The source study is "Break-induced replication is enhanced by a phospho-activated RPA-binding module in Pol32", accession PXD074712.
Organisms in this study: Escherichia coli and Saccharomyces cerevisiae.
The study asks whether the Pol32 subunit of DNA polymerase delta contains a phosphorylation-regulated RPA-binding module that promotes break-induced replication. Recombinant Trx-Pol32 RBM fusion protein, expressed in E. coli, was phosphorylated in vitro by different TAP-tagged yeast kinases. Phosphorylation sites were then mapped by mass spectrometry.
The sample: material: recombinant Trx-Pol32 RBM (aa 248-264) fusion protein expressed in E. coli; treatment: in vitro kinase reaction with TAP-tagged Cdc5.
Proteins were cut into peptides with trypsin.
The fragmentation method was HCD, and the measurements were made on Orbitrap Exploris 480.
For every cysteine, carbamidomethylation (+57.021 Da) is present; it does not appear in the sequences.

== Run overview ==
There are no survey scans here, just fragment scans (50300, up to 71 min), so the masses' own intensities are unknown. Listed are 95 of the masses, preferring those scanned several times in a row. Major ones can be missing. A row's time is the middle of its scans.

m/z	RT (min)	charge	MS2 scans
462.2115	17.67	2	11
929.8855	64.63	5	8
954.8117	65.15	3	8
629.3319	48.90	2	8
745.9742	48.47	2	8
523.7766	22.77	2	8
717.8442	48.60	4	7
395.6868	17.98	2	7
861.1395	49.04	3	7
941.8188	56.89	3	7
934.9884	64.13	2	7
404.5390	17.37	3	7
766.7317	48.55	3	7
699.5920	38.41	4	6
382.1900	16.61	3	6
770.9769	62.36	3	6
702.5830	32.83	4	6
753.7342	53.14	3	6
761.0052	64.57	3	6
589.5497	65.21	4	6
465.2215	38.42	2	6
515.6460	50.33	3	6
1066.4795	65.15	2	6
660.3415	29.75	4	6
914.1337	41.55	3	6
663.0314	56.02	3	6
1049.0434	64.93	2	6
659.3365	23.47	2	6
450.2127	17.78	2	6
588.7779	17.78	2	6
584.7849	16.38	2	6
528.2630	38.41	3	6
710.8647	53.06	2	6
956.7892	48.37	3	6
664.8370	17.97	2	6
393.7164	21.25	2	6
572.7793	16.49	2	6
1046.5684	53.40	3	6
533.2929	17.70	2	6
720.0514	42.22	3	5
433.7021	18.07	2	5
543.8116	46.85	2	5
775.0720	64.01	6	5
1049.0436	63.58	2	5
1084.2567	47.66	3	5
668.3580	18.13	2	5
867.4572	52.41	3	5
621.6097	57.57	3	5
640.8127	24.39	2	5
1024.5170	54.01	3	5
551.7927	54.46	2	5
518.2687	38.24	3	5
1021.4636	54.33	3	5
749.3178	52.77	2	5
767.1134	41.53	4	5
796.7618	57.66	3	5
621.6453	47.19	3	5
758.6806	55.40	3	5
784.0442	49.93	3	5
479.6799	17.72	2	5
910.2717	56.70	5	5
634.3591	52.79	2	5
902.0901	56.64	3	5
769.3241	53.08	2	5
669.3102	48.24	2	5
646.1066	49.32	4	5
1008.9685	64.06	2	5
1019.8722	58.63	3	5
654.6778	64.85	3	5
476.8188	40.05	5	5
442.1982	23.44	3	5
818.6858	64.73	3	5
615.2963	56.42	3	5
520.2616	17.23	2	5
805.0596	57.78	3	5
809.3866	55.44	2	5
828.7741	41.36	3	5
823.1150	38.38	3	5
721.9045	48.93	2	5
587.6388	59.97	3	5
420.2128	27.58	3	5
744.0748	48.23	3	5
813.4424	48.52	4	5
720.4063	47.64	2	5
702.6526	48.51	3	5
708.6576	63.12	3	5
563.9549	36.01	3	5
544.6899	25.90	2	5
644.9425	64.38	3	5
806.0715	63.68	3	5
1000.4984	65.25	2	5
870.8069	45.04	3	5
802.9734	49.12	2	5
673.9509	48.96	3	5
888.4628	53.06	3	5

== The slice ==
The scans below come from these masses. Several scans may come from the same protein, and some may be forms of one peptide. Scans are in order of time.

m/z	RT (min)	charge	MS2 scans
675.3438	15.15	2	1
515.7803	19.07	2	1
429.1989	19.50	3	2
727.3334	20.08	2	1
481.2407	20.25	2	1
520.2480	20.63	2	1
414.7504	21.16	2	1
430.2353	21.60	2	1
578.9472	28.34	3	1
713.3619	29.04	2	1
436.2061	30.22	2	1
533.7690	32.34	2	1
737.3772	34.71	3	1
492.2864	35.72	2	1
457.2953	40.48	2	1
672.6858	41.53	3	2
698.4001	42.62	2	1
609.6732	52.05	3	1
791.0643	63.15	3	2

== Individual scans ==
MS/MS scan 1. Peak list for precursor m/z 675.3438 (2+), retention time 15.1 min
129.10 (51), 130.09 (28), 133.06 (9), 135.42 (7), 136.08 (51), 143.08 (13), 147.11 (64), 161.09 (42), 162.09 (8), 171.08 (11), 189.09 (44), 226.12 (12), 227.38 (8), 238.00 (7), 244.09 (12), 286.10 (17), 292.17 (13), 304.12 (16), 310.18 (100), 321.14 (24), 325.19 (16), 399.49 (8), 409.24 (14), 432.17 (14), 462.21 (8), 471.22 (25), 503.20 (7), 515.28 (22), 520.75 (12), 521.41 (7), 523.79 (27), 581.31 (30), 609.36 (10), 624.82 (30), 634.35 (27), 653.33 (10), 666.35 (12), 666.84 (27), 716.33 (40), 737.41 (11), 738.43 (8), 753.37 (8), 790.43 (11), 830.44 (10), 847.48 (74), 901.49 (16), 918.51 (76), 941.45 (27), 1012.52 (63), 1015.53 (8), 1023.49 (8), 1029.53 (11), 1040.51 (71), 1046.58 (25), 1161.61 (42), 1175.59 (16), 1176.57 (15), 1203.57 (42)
Assigned peaks: 147.11 y1 | 310.18 y2 | 409.24 y3 | 634.35 y5 | 847.48 y7 | 918.51 y8 | 1046.58 y9 | 523.79 y9²⁺ | 1161.61 y10 | 581.31 y10²⁺ | 624.82 y11²⁺ | 189.09 b2 | 304.12 b3 | 432.17 b4 | 716.33 b7 | 941.45 b9 | 471.22 b9²⁺ | 1040.51 b10 | 520.75 b10²⁺ | 1203.57 b11 | 129.10 y1-H2O | 130.09 y1-NH3 | 292.17 y2-H2O | 830.44 y7-NH3 | 901.49 y8-NH3 | 1029.53 y9-NH3 | 515.28 y9-NH3²⁺ | 171.08 b2-H2O | 286.10 b3-H2O | 462.21 b9-H2O²⁺ | 1023.49 b10-NH3 | 161.09 a2 | 1012.52 a10 | 1175.59 a11 | 666.35 precursor-H2O²⁺ | 666.84 precursor-NH3²⁺ | 226.12 int PQ | 244.09 int DQ | 325.19 int PQV | 136.08 Y immonium
Peptide: TSDQAGRPQVYK, probability 99%
Protein: Tol-Pal system protein TolB (tolB, P0A857)

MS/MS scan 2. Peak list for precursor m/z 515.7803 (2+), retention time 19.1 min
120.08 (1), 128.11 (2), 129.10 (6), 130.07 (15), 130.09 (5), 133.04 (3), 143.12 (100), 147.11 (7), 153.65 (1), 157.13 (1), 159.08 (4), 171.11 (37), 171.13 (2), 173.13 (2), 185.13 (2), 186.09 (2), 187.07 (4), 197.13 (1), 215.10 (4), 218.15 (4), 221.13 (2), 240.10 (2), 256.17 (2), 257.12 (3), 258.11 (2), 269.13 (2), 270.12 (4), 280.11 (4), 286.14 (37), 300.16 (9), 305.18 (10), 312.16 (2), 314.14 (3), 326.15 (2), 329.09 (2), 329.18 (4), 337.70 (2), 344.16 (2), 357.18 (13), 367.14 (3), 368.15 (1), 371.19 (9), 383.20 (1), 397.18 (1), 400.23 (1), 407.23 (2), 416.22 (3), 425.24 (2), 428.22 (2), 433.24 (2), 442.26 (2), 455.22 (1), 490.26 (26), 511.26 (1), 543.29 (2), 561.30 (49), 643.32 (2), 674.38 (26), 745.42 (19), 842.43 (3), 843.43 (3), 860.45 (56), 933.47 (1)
Assigned peaks: 147.11 y1 | 218.15 y2 | 305.18 y3 | 433.24 y4 | 490.26 y5 | 561.30 y6 | 674.38 y7 | 337.70 y7²⁺ | 745.42 y8 | 860.45 y9 | 171.11 b2 | 286.14 b3 | 357.18 b4 | 129.10 y1-H2O | 130.09 y1-NH3 | 416.22 y4-NH3 | 543.29 y6-H2O | 329.18 y7-NH3²⁺ | 842.43 y9-H2O | 143.12 a2 | 157.13 int AL-CO | 159.08 int SA | 185.13 int AL | 186.09 int GQ | 187.07 int DA | 215.10 int VD | 256.17 int ALA | 257.12 int AGQ | 300.16 int DAL | 344.16 int AGQS | 371.19 int DALA
Peptide: AVDALAGQSAK, probability 99%
Protein: USG-1 protein (usg, P08390)

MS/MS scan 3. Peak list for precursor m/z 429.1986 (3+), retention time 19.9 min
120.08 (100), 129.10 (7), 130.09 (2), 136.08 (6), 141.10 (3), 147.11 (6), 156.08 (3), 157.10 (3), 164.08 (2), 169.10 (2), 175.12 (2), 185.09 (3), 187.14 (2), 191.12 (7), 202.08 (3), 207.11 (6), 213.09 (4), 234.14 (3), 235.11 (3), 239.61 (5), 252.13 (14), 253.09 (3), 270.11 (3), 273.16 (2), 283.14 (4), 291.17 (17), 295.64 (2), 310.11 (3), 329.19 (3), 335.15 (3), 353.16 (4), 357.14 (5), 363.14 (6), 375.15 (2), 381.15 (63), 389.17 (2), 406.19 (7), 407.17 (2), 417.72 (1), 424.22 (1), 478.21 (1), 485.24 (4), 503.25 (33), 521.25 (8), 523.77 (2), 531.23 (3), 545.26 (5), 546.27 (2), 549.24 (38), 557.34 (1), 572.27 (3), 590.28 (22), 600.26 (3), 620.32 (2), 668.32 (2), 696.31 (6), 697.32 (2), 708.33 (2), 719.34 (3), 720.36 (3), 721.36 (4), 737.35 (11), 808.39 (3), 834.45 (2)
Assigned peaks: 147.11 y1 | 234.14 y2 | 291.17 y3 | 406.19 y4 | 503.25 y5 | 252.13 y5²⁺ | 590.28 y6 | 295.64 y6²⁺ | 737.35 y7 | 808.39 y8 | 253.09 b2 | 310.11 b3 | 381.15 b4 | 478.21 b5 | 239.61 b5²⁺ | 549.24 b6 | 696.31 b7 | 129.10 y1-H2O | 130.09 y1-NH3 | 273.16 y3-H2O | 389.17 y4-NH3 | 485.24 y5-H2O | 572.27 y6-H2O | 719.34 y7-H2O | 363.14 b4-H2O | 531.23 b6-H2O | 353.16 a4 | 521.25 a6 | 668.32 a7 | 141.10 int AP-CO | 157.10 int SP-CO | 169.10 int AP | 185.09 int SP | 207.11 int FS-CO | 213.09 int PD | 235.11 int FS | 270.11 int PDG | 357.14 int SPDG | 120.08 F immonium
Peptide: HN[+0.9840]GAPAFSPDGSK, probability 98%
Protein: Tol-Pal system protein TolB (tolB, P0A857)

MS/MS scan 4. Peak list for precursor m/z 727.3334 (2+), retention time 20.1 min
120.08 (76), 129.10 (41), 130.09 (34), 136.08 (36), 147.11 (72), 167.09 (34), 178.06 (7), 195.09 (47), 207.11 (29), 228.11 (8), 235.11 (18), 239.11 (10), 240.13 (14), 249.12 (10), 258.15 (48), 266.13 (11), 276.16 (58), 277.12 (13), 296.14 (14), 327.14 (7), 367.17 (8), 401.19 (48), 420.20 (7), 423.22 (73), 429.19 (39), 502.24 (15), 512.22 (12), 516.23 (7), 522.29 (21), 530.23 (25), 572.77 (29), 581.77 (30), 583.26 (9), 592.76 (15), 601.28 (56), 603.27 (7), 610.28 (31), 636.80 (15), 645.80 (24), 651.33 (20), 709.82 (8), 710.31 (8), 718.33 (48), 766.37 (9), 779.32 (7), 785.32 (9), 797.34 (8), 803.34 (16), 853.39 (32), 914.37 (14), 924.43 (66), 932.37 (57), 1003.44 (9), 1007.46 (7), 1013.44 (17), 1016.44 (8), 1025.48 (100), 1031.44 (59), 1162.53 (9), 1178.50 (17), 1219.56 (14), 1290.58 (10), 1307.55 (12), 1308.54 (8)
Assigned peaks: 147.11 y1 | 276.16 y2 | 423.22 y3 | 522.29 y4 | 651.33 y5 | 766.37 y6 | 853.39 y7 | 924.43 y8 | 1025.48 y9 | 1162.53 y10 | 581.77 y10²⁺ | 1219.56 y11 | 610.28 y11²⁺ | 645.80 y12²⁺ | 235.11 b2 | 429.19 b4 | 530.23 b5 | 601.28 b6 | 803.34 b8 | 932.37 b9 | 1031.44 b10 | 516.23 b10²⁺ | 1178.50 b11 | 1307.55 b12 | 129.10 y1-H2O | 130.09 y1-NH3 | 258.15 y2-H2O | 572.77 y10-H2O²⁺ | 636.80 y12-H2O²⁺ | 512.22 b5-H2O | 583.26 b6-H2O | 785.32 b8-H2O | 914.37 b9-H2O | 1013.44 b10-H2O | 207.11 a2 | 401.19 a4 | 502.24 a5 | 718.33 precursor-H2O²⁺ | 167.09 int GH-CO | 195.09 int GH | 239.11 int HT | 249.12 int FE-CO | 266.13 int AGH | 277.12 int FE | 296.14 int GHT | 367.17 int AGHT | 120.08 F immonium | 136.08 Y immonium
Peptide: YAGHTASDEVFEK, probability 99%
Protein: Tol-Pal system protein TolB (tolB, P0A857)

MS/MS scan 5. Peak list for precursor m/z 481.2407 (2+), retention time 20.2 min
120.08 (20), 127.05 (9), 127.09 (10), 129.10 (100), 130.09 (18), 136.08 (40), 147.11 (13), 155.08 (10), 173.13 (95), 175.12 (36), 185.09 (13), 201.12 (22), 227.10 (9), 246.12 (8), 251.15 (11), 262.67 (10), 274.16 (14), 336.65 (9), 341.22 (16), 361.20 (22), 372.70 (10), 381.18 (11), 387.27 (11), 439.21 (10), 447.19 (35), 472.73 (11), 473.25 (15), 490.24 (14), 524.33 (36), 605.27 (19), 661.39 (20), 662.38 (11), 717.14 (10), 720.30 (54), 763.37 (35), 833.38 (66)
Assigned peaks: 175.12 y1 | 361.20 y2 | 490.24 y3 | 605.27 y4 | 720.30 y5 | 833.38 y6 | 472.73 precursor-NH3²⁺
Peptide: KLDDEWR, probability 99%
Protein: tRNA/tmRNA (uracil-C(5))-methyltransferase (trmA, Q8X723)

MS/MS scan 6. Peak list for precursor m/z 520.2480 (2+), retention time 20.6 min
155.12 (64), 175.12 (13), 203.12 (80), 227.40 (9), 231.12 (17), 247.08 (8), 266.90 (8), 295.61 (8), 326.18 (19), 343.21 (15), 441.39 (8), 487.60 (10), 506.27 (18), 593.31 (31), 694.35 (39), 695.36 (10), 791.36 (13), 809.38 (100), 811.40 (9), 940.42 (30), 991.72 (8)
Assigned peaks: 175.12 y1 | 343.21 y3 | 506.27 y4 | 593.31 y5 | 694.35 y6 | 809.38 y7 | 940.42 y8 | 231.12 b2 | 326.18 y3-NH3 | 791.36 y7-H2O | 203.12 a2 | 247.08 int MD
Peptide: VMDTSYPAR, probability 99%
Protein: Hexokinase-2 (HXK2, P04807, Saccharomyces cerevisiae)

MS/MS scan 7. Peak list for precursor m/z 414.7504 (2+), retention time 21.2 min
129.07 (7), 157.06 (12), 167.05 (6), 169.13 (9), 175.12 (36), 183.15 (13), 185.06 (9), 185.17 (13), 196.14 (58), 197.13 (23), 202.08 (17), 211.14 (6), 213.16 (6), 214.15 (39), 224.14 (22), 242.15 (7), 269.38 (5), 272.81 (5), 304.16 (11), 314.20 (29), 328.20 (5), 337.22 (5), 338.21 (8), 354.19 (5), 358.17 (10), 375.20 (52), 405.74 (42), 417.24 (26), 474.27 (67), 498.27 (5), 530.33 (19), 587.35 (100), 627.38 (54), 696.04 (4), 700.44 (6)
Assigned peaks: 175.12 y1 | 304.16 y2 | 375.20 y3 | 474.27 y4 | 587.35 y5 | 700.44 y6 | 242.15 b2 | 358.17 y3-NH3 | 224.14 b2-H2O | 337.22 b3-H2O | 338.21 b3-NH3 | 214.15 a2 | 405.74 precursor-H2O²⁺ | 185.17 int IV-CO | 213.16 int IV
Peptide: QIIVAER, probability 99%
Protein: Cell division topological specificity factor (minE, P0A736)

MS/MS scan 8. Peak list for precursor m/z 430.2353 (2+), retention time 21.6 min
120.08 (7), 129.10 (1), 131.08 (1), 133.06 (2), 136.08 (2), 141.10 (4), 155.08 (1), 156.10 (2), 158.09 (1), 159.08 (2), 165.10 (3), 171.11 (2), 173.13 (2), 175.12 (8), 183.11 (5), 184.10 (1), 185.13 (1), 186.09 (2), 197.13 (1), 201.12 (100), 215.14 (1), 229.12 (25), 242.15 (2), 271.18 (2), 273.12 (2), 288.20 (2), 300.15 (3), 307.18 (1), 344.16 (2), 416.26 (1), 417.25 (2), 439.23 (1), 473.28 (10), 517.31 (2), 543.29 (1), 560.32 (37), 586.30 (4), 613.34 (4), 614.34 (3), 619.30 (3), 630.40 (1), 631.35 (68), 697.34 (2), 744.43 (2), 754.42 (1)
Assigned peaks: 175.12 y1 | 288.20 y2 | 416.26 y3 | 473.28 y4 | 560.32 y5 | 631.35 y6 | 744.43 y7 | 229.12 b2 | 300.15 b3 | 158.09 y1-NH3 | 271.18 y2-NH3 | 543.29 y5-NH3 | 613.34 y6-H2O | 307.18 y6-H2O²⁺ | 201.12 a2 | 131.08 int AS-CO | 159.08 int AS | 185.13 int LA | 186.09 int GQ | 242.15 int QI | 273.12 int SGQ | 344.16 int ASGQ
Peptide: DLASGQIR, probability 99%
Protein: Tol-Pal system protein TolB (tolB, P0A857)

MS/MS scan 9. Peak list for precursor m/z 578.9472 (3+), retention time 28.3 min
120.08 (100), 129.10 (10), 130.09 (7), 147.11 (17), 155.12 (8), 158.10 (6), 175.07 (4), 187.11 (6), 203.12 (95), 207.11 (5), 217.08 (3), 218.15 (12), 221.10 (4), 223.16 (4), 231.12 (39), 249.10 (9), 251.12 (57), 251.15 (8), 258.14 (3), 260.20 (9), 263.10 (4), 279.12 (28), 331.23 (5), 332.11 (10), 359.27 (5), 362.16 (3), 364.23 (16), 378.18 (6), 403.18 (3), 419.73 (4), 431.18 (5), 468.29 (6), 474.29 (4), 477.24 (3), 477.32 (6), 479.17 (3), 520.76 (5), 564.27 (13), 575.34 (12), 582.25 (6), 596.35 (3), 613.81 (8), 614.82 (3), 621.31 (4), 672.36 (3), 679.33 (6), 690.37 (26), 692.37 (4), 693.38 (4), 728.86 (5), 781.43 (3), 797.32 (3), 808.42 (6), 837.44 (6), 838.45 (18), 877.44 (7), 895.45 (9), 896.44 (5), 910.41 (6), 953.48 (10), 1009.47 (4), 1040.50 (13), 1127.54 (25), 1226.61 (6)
Assigned peaks: 147.11 y1 | 218.15 y2 | 331.23 y3 | 468.29 y4 | 596.35 y5 | 781.43 y7 | 838.45 y8 | 419.73 y8²⁺ | 953.48 y9 | 477.24 y9²⁺ | 1040.50 y10 | 520.76 y10²⁺ | 1127.54 y11 | 564.27 y11²⁺ | 1226.61 y12 | 613.81 y12²⁺ | 679.33 y13²⁺ | 728.86 y14²⁺ | 279.12 b2 | 378.18 b3 | 129.10 y1-H2O | 130.09 y1-NH3 | 251.12 a2 | 175.07 int SS | 187.11 int VS | 203.12 int MV-CO | 223.16 int HI-CO | 231.12 int MV | 251.15 int HI | 362.16 int MVM | 120.08 F immonium
Peptide: FMVMVSSN[+0.9840]GGQQHIAK, probability 99%
Protein: Tol-Pal system protein TolB (tolB, P0A857)

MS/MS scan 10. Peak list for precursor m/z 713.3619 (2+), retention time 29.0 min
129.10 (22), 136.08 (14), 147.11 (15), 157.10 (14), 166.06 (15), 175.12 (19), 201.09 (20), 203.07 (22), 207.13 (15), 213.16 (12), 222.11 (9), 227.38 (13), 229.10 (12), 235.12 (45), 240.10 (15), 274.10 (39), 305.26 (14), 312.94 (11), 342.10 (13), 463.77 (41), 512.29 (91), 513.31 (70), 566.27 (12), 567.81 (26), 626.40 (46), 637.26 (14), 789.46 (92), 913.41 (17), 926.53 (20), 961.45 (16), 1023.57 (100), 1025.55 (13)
Assigned peaks: 175.12 y1 | 513.31 y4 | 626.40 y5 | 789.46 y6 | 926.53 y7 | 463.77 y7²⁺ | 1023.57 y8 | 512.29 y8²⁺ | 203.07 b2 | 274.10 b3 | 637.26 b6 | 913.41 b8 | 567.81 y9-H2O²⁺ | 201.09 int AE | 207.13 int PH-CO | 235.12 int PH | 136.08 Y immonium
Peptide: SDAEPHYLPQLR, probability 99%
Protein: Cell division topological specificity factor (minE, P0A736)

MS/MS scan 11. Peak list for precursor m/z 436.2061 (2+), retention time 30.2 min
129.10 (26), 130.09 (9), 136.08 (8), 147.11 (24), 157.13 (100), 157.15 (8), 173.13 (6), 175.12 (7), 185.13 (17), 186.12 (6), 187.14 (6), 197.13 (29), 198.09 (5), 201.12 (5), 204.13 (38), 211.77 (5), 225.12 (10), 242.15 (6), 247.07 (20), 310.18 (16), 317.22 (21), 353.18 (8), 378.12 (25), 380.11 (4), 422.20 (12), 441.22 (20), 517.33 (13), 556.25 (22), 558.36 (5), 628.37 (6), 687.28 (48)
Assigned peaks: 147.11 y1 | 310.18 y2 | 441.22 y3 | 556.25 y4 | 687.28 y5 | 185.13 b2 | 129.10 y1-H2O | 130.09 y1-NH3 | 157.13 a2 | 247.07 int MD | 378.12 int MDM | 136.08 Y immonium
Peptide: ALMDMYK, probability 99%
Protein: Hexokinase-2 (HXK2, P04807, Saccharomyces cerevisiae)

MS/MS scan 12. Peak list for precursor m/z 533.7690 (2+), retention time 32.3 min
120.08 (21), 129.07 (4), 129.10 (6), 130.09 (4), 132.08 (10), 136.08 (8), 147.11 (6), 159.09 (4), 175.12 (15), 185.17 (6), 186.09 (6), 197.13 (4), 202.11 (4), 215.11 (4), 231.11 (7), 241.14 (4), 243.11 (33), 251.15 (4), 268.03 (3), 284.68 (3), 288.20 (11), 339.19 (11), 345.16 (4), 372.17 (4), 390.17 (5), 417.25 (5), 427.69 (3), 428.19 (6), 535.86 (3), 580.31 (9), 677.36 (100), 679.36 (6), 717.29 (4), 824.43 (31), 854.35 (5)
Assigned peaks: 175.12 y1 | 288.20 y2 | 417.25 y3 | 580.31 y4 | 677.36 y5 | 339.19 y5²⁺ | 824.43 y6 | 243.11 b3 | 390.17 b4 | 372.17 b4-H2O | 215.11 a3 | 186.09 int GQ | 120.08 F immonium | 136.08 Y immonium
Peptide: GGQFPYELR, probability 99%
Protein: Tol-Pal system protein TolB (tolB, P0A857)

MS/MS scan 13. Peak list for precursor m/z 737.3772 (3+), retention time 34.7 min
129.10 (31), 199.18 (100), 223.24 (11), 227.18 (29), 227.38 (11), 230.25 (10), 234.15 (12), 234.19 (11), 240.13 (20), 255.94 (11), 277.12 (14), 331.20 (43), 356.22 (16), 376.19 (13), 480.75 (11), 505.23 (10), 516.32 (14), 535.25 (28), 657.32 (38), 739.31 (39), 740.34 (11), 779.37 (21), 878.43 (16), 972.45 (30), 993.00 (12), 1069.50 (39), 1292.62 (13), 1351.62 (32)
Assigned peaks: 234.15 y2 | 331.20 y3 | 657.32 y6 | 972.45 y9 | 1069.50 y10 | 535.25 y10²⁺ | 1351.62 y13 | 227.18 b2 | 356.22 b3 | 129.10 y1-H2O | 199.18 a2 | 277.12 int EF | 376.19 int EFV
Peptide: IIEFVEKPANPPSMPNDPSK, probability 90%
Protein: Glucose-1-phosphate adenylyltransferase (glgC, P0A6V3)

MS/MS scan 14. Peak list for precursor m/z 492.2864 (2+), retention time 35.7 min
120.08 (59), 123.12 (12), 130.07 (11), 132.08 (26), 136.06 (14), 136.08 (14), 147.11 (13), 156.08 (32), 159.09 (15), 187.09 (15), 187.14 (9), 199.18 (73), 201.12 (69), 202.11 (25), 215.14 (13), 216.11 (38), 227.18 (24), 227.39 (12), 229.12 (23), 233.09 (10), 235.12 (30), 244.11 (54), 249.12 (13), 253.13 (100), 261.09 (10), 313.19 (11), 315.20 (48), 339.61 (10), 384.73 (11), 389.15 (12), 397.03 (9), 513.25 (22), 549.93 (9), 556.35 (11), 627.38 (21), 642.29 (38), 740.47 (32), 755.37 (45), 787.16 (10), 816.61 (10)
Assigned peaks: 147.11 y1 | 315.20 y3 | 556.35 y5 | 627.38 y6 | 740.47 y7 | 244.11 b2 | 201.12 y2-NH3 | 216.11 a2 | 313.19 int LAQ | 159.09 W immonium
Peptide: GWLAQLPAK, probability 98%
Protein: Inner membrane protein YghB (yghB, P0AA62)

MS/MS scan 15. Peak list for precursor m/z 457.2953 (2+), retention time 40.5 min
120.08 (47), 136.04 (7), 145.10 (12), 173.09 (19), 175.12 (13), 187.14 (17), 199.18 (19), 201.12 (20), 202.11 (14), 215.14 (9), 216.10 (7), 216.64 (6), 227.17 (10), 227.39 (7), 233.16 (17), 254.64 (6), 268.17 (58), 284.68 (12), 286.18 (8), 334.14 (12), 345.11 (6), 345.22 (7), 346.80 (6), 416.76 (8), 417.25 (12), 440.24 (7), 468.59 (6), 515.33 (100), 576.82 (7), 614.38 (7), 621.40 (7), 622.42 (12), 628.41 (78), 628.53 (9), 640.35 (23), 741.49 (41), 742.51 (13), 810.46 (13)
Assigned peaks: 175.12 y1 | 345.22 y3 | 515.33 y5 | 628.41 y6 | 741.49 y7 | 173.09 b2 | 286.18 b3 | 268.17 b3-H2O | 145.10 a2 | 187.14 int TL-CO | 199.18 int LL-CO | 215.14 int TL | 227.17 int LL
Peptide: ATLLGLGLR, probability 50%; ATLIGLGIR, probability 50%
The sequence fits with Ile and with Leu.
Protein: Large ribosomal subunit protein uL30 (rpmD, P0AG53) (or a close relative)

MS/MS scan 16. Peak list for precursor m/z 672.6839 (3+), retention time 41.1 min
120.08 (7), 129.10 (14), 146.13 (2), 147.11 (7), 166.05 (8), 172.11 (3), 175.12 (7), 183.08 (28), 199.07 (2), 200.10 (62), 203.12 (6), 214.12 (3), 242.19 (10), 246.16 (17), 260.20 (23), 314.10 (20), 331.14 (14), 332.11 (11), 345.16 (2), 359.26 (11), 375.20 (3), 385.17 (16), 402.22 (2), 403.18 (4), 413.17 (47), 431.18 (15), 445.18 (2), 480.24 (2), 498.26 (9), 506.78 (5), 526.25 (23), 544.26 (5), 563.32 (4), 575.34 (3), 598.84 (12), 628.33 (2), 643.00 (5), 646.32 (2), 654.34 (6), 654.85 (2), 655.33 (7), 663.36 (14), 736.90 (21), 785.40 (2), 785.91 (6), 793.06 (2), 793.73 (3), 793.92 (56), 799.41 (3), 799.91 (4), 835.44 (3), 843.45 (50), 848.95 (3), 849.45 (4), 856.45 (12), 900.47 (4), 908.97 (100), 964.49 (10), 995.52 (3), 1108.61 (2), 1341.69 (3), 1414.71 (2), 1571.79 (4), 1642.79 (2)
Assigned peaks: 175.12 y1 | 246.16 y2 | 375.20 y3 | 646.32 y6 | 856.45 y8 | 506.78 y9²⁺ | 563.32 y10²⁺ | 598.84 y11²⁺ | 663.36 y12²⁺ | 736.90 y13²⁺ | 793.92 y14²⁺ | 843.45 y15²⁺ | 908.97 y16²⁺ | 200.10 b2 | 331.14 b3 | 544.26 b5 | 995.52 y9-NH3 | 1108.61 y10-NH3 | 654.85 y12-NH3²⁺ | 785.40 y14-NH3²⁺ | 900.47 y16-NH3²⁺ | 964.49 y17-NH3²⁺ | 183.08 b2-NH3 | 172.11 a2 | 214.12 int VN | 120.08 F immonium
Peptide: AQMVNFEALRPLAAEEAR, probability 99%
Protein: USG-1 protein (usg, P08390)

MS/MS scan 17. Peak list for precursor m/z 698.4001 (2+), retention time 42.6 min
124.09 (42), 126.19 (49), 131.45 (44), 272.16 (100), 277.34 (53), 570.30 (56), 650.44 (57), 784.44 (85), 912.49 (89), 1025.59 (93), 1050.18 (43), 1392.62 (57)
Assigned peaks: 570.30 y6 | 784.44 y8 | 912.49 y9 | 1025.59 y10 | 272.16 b3
Peptide: SALVIQTLAN[-17.0265]GAVR, probability 35%
Protein: Tol-Pal system protein TolB (tolB, P0A857), if the peptide is right

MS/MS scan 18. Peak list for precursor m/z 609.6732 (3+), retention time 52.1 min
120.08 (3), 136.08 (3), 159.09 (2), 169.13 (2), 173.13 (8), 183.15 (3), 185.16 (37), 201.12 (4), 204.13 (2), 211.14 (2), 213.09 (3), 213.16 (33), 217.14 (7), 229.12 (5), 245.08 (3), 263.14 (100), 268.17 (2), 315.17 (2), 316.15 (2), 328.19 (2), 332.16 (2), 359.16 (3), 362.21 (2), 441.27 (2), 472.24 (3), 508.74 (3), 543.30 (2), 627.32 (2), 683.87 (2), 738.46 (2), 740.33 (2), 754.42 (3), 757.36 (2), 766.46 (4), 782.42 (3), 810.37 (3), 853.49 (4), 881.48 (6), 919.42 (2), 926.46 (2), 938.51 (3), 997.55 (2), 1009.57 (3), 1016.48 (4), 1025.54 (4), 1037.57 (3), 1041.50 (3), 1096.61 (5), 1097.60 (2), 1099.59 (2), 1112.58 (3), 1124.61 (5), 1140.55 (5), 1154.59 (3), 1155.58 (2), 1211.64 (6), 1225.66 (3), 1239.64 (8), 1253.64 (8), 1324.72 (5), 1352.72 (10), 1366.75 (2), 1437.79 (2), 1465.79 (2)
Assigned peaks: 263.14 y2 | 362.21 y3 | 213.16 b2 | 441.27 b4 | 1099.59 b11 | 1366.75 b14 | 683.87 b14²⁺ | 1465.79 b15 | 1225.66 y12-NH3 | 185.16 a2 | 183.15 int PI-CO | 201.12 int ID-CO | 211.14 int PI | 229.12 int ID | 268.17 int PIG | 328.19 int VID | 359.16 int DSGV | 120.08 F immonium
Peptide: IVIDSGVDSGRPIGVVPF, probability 70%
Protein: Tol-Pal system protein TolB (tolB, P0A857), if the peptide is right

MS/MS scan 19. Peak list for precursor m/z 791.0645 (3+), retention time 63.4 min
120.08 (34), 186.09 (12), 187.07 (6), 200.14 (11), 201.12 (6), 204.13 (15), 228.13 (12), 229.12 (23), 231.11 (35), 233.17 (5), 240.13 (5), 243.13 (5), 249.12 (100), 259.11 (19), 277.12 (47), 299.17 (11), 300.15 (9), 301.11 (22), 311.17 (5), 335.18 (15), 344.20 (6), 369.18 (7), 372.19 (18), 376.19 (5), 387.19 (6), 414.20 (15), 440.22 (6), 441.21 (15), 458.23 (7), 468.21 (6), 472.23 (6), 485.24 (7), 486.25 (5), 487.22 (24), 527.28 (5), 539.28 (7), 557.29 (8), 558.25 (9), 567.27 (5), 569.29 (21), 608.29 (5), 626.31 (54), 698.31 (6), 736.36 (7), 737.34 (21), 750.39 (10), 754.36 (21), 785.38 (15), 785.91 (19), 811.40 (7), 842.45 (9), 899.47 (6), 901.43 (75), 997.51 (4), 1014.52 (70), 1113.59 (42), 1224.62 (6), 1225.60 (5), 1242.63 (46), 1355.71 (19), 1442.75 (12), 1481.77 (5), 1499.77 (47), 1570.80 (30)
Assigned peaks: none
Peptide: no peptide assigned

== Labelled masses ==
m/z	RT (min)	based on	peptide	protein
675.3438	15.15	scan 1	TSDQAGRPQVYK	tolB
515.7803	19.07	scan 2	AVDALAGQSAK	usg
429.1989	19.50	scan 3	HN[+0.9840]GAPAFSPDGSK	tolB
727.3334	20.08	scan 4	YAGHTASDEVFEK	tolB
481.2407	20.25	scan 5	KLDDEWR	trmA
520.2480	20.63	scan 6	VMDTSYPAR	HXK2
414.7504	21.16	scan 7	QIIVAER	minE
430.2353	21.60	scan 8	DLASGQIR	tolB
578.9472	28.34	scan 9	FMVMVSSN[+0.9840]GGQQHIAK	tolB
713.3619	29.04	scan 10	SDAEPHYLPQLR	minE
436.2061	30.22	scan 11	ALMDMYK	HXK2
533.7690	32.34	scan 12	GGQFPYELR	tolB
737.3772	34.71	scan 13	IIEFVEKPANPPSMPNDPSK	glgC
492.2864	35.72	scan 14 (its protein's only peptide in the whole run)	GWLAQLPAK	yghB (rests on one peptide)
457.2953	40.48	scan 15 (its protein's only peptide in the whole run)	ATLLGLGLR (I or L uncertain)	rpmD (or a close relative) (rests on one peptide)
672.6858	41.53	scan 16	AQMVNFEALRPLAAEEAR	usg
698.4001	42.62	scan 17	SALVIQTLAN[-17.0265]GAVR (only a guess)	tolB, if the peptide is right
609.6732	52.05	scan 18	IVIDSGVDSGRPIGVVPF (uncertain)	tolB, if the peptide is right
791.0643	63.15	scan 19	unknown	-

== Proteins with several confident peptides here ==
- Scans 1, 3, 4, 8, 9 and 12: 6 peptides of Tol-Pal system protein TolB (tolB, P0A857). These scans cover residues 143-155, 175-183, 245-257, 274-281, 305-316 and 345-360 of its 430 residues. Scans 17 and 18 may belong here too.
- Scans 2 and 16: 2 peptides of USG-1 protein (usg, P08390). These scans cover residues 168-178 and 245-262 of its 337 residues.
- Scans 6 and 11: 2 peptides of Hexokinase-2 (HXK2, P04807, Saccharomyces cerevisiae). These scans cover residues 317-323 and 341-349 of its 486 residues.
- Scans 7 and 10: 2 peptides of Cell division topological specificity factor (minE, P0A736). These scans cover residues 23-29 and 32-43 of its 88 residues.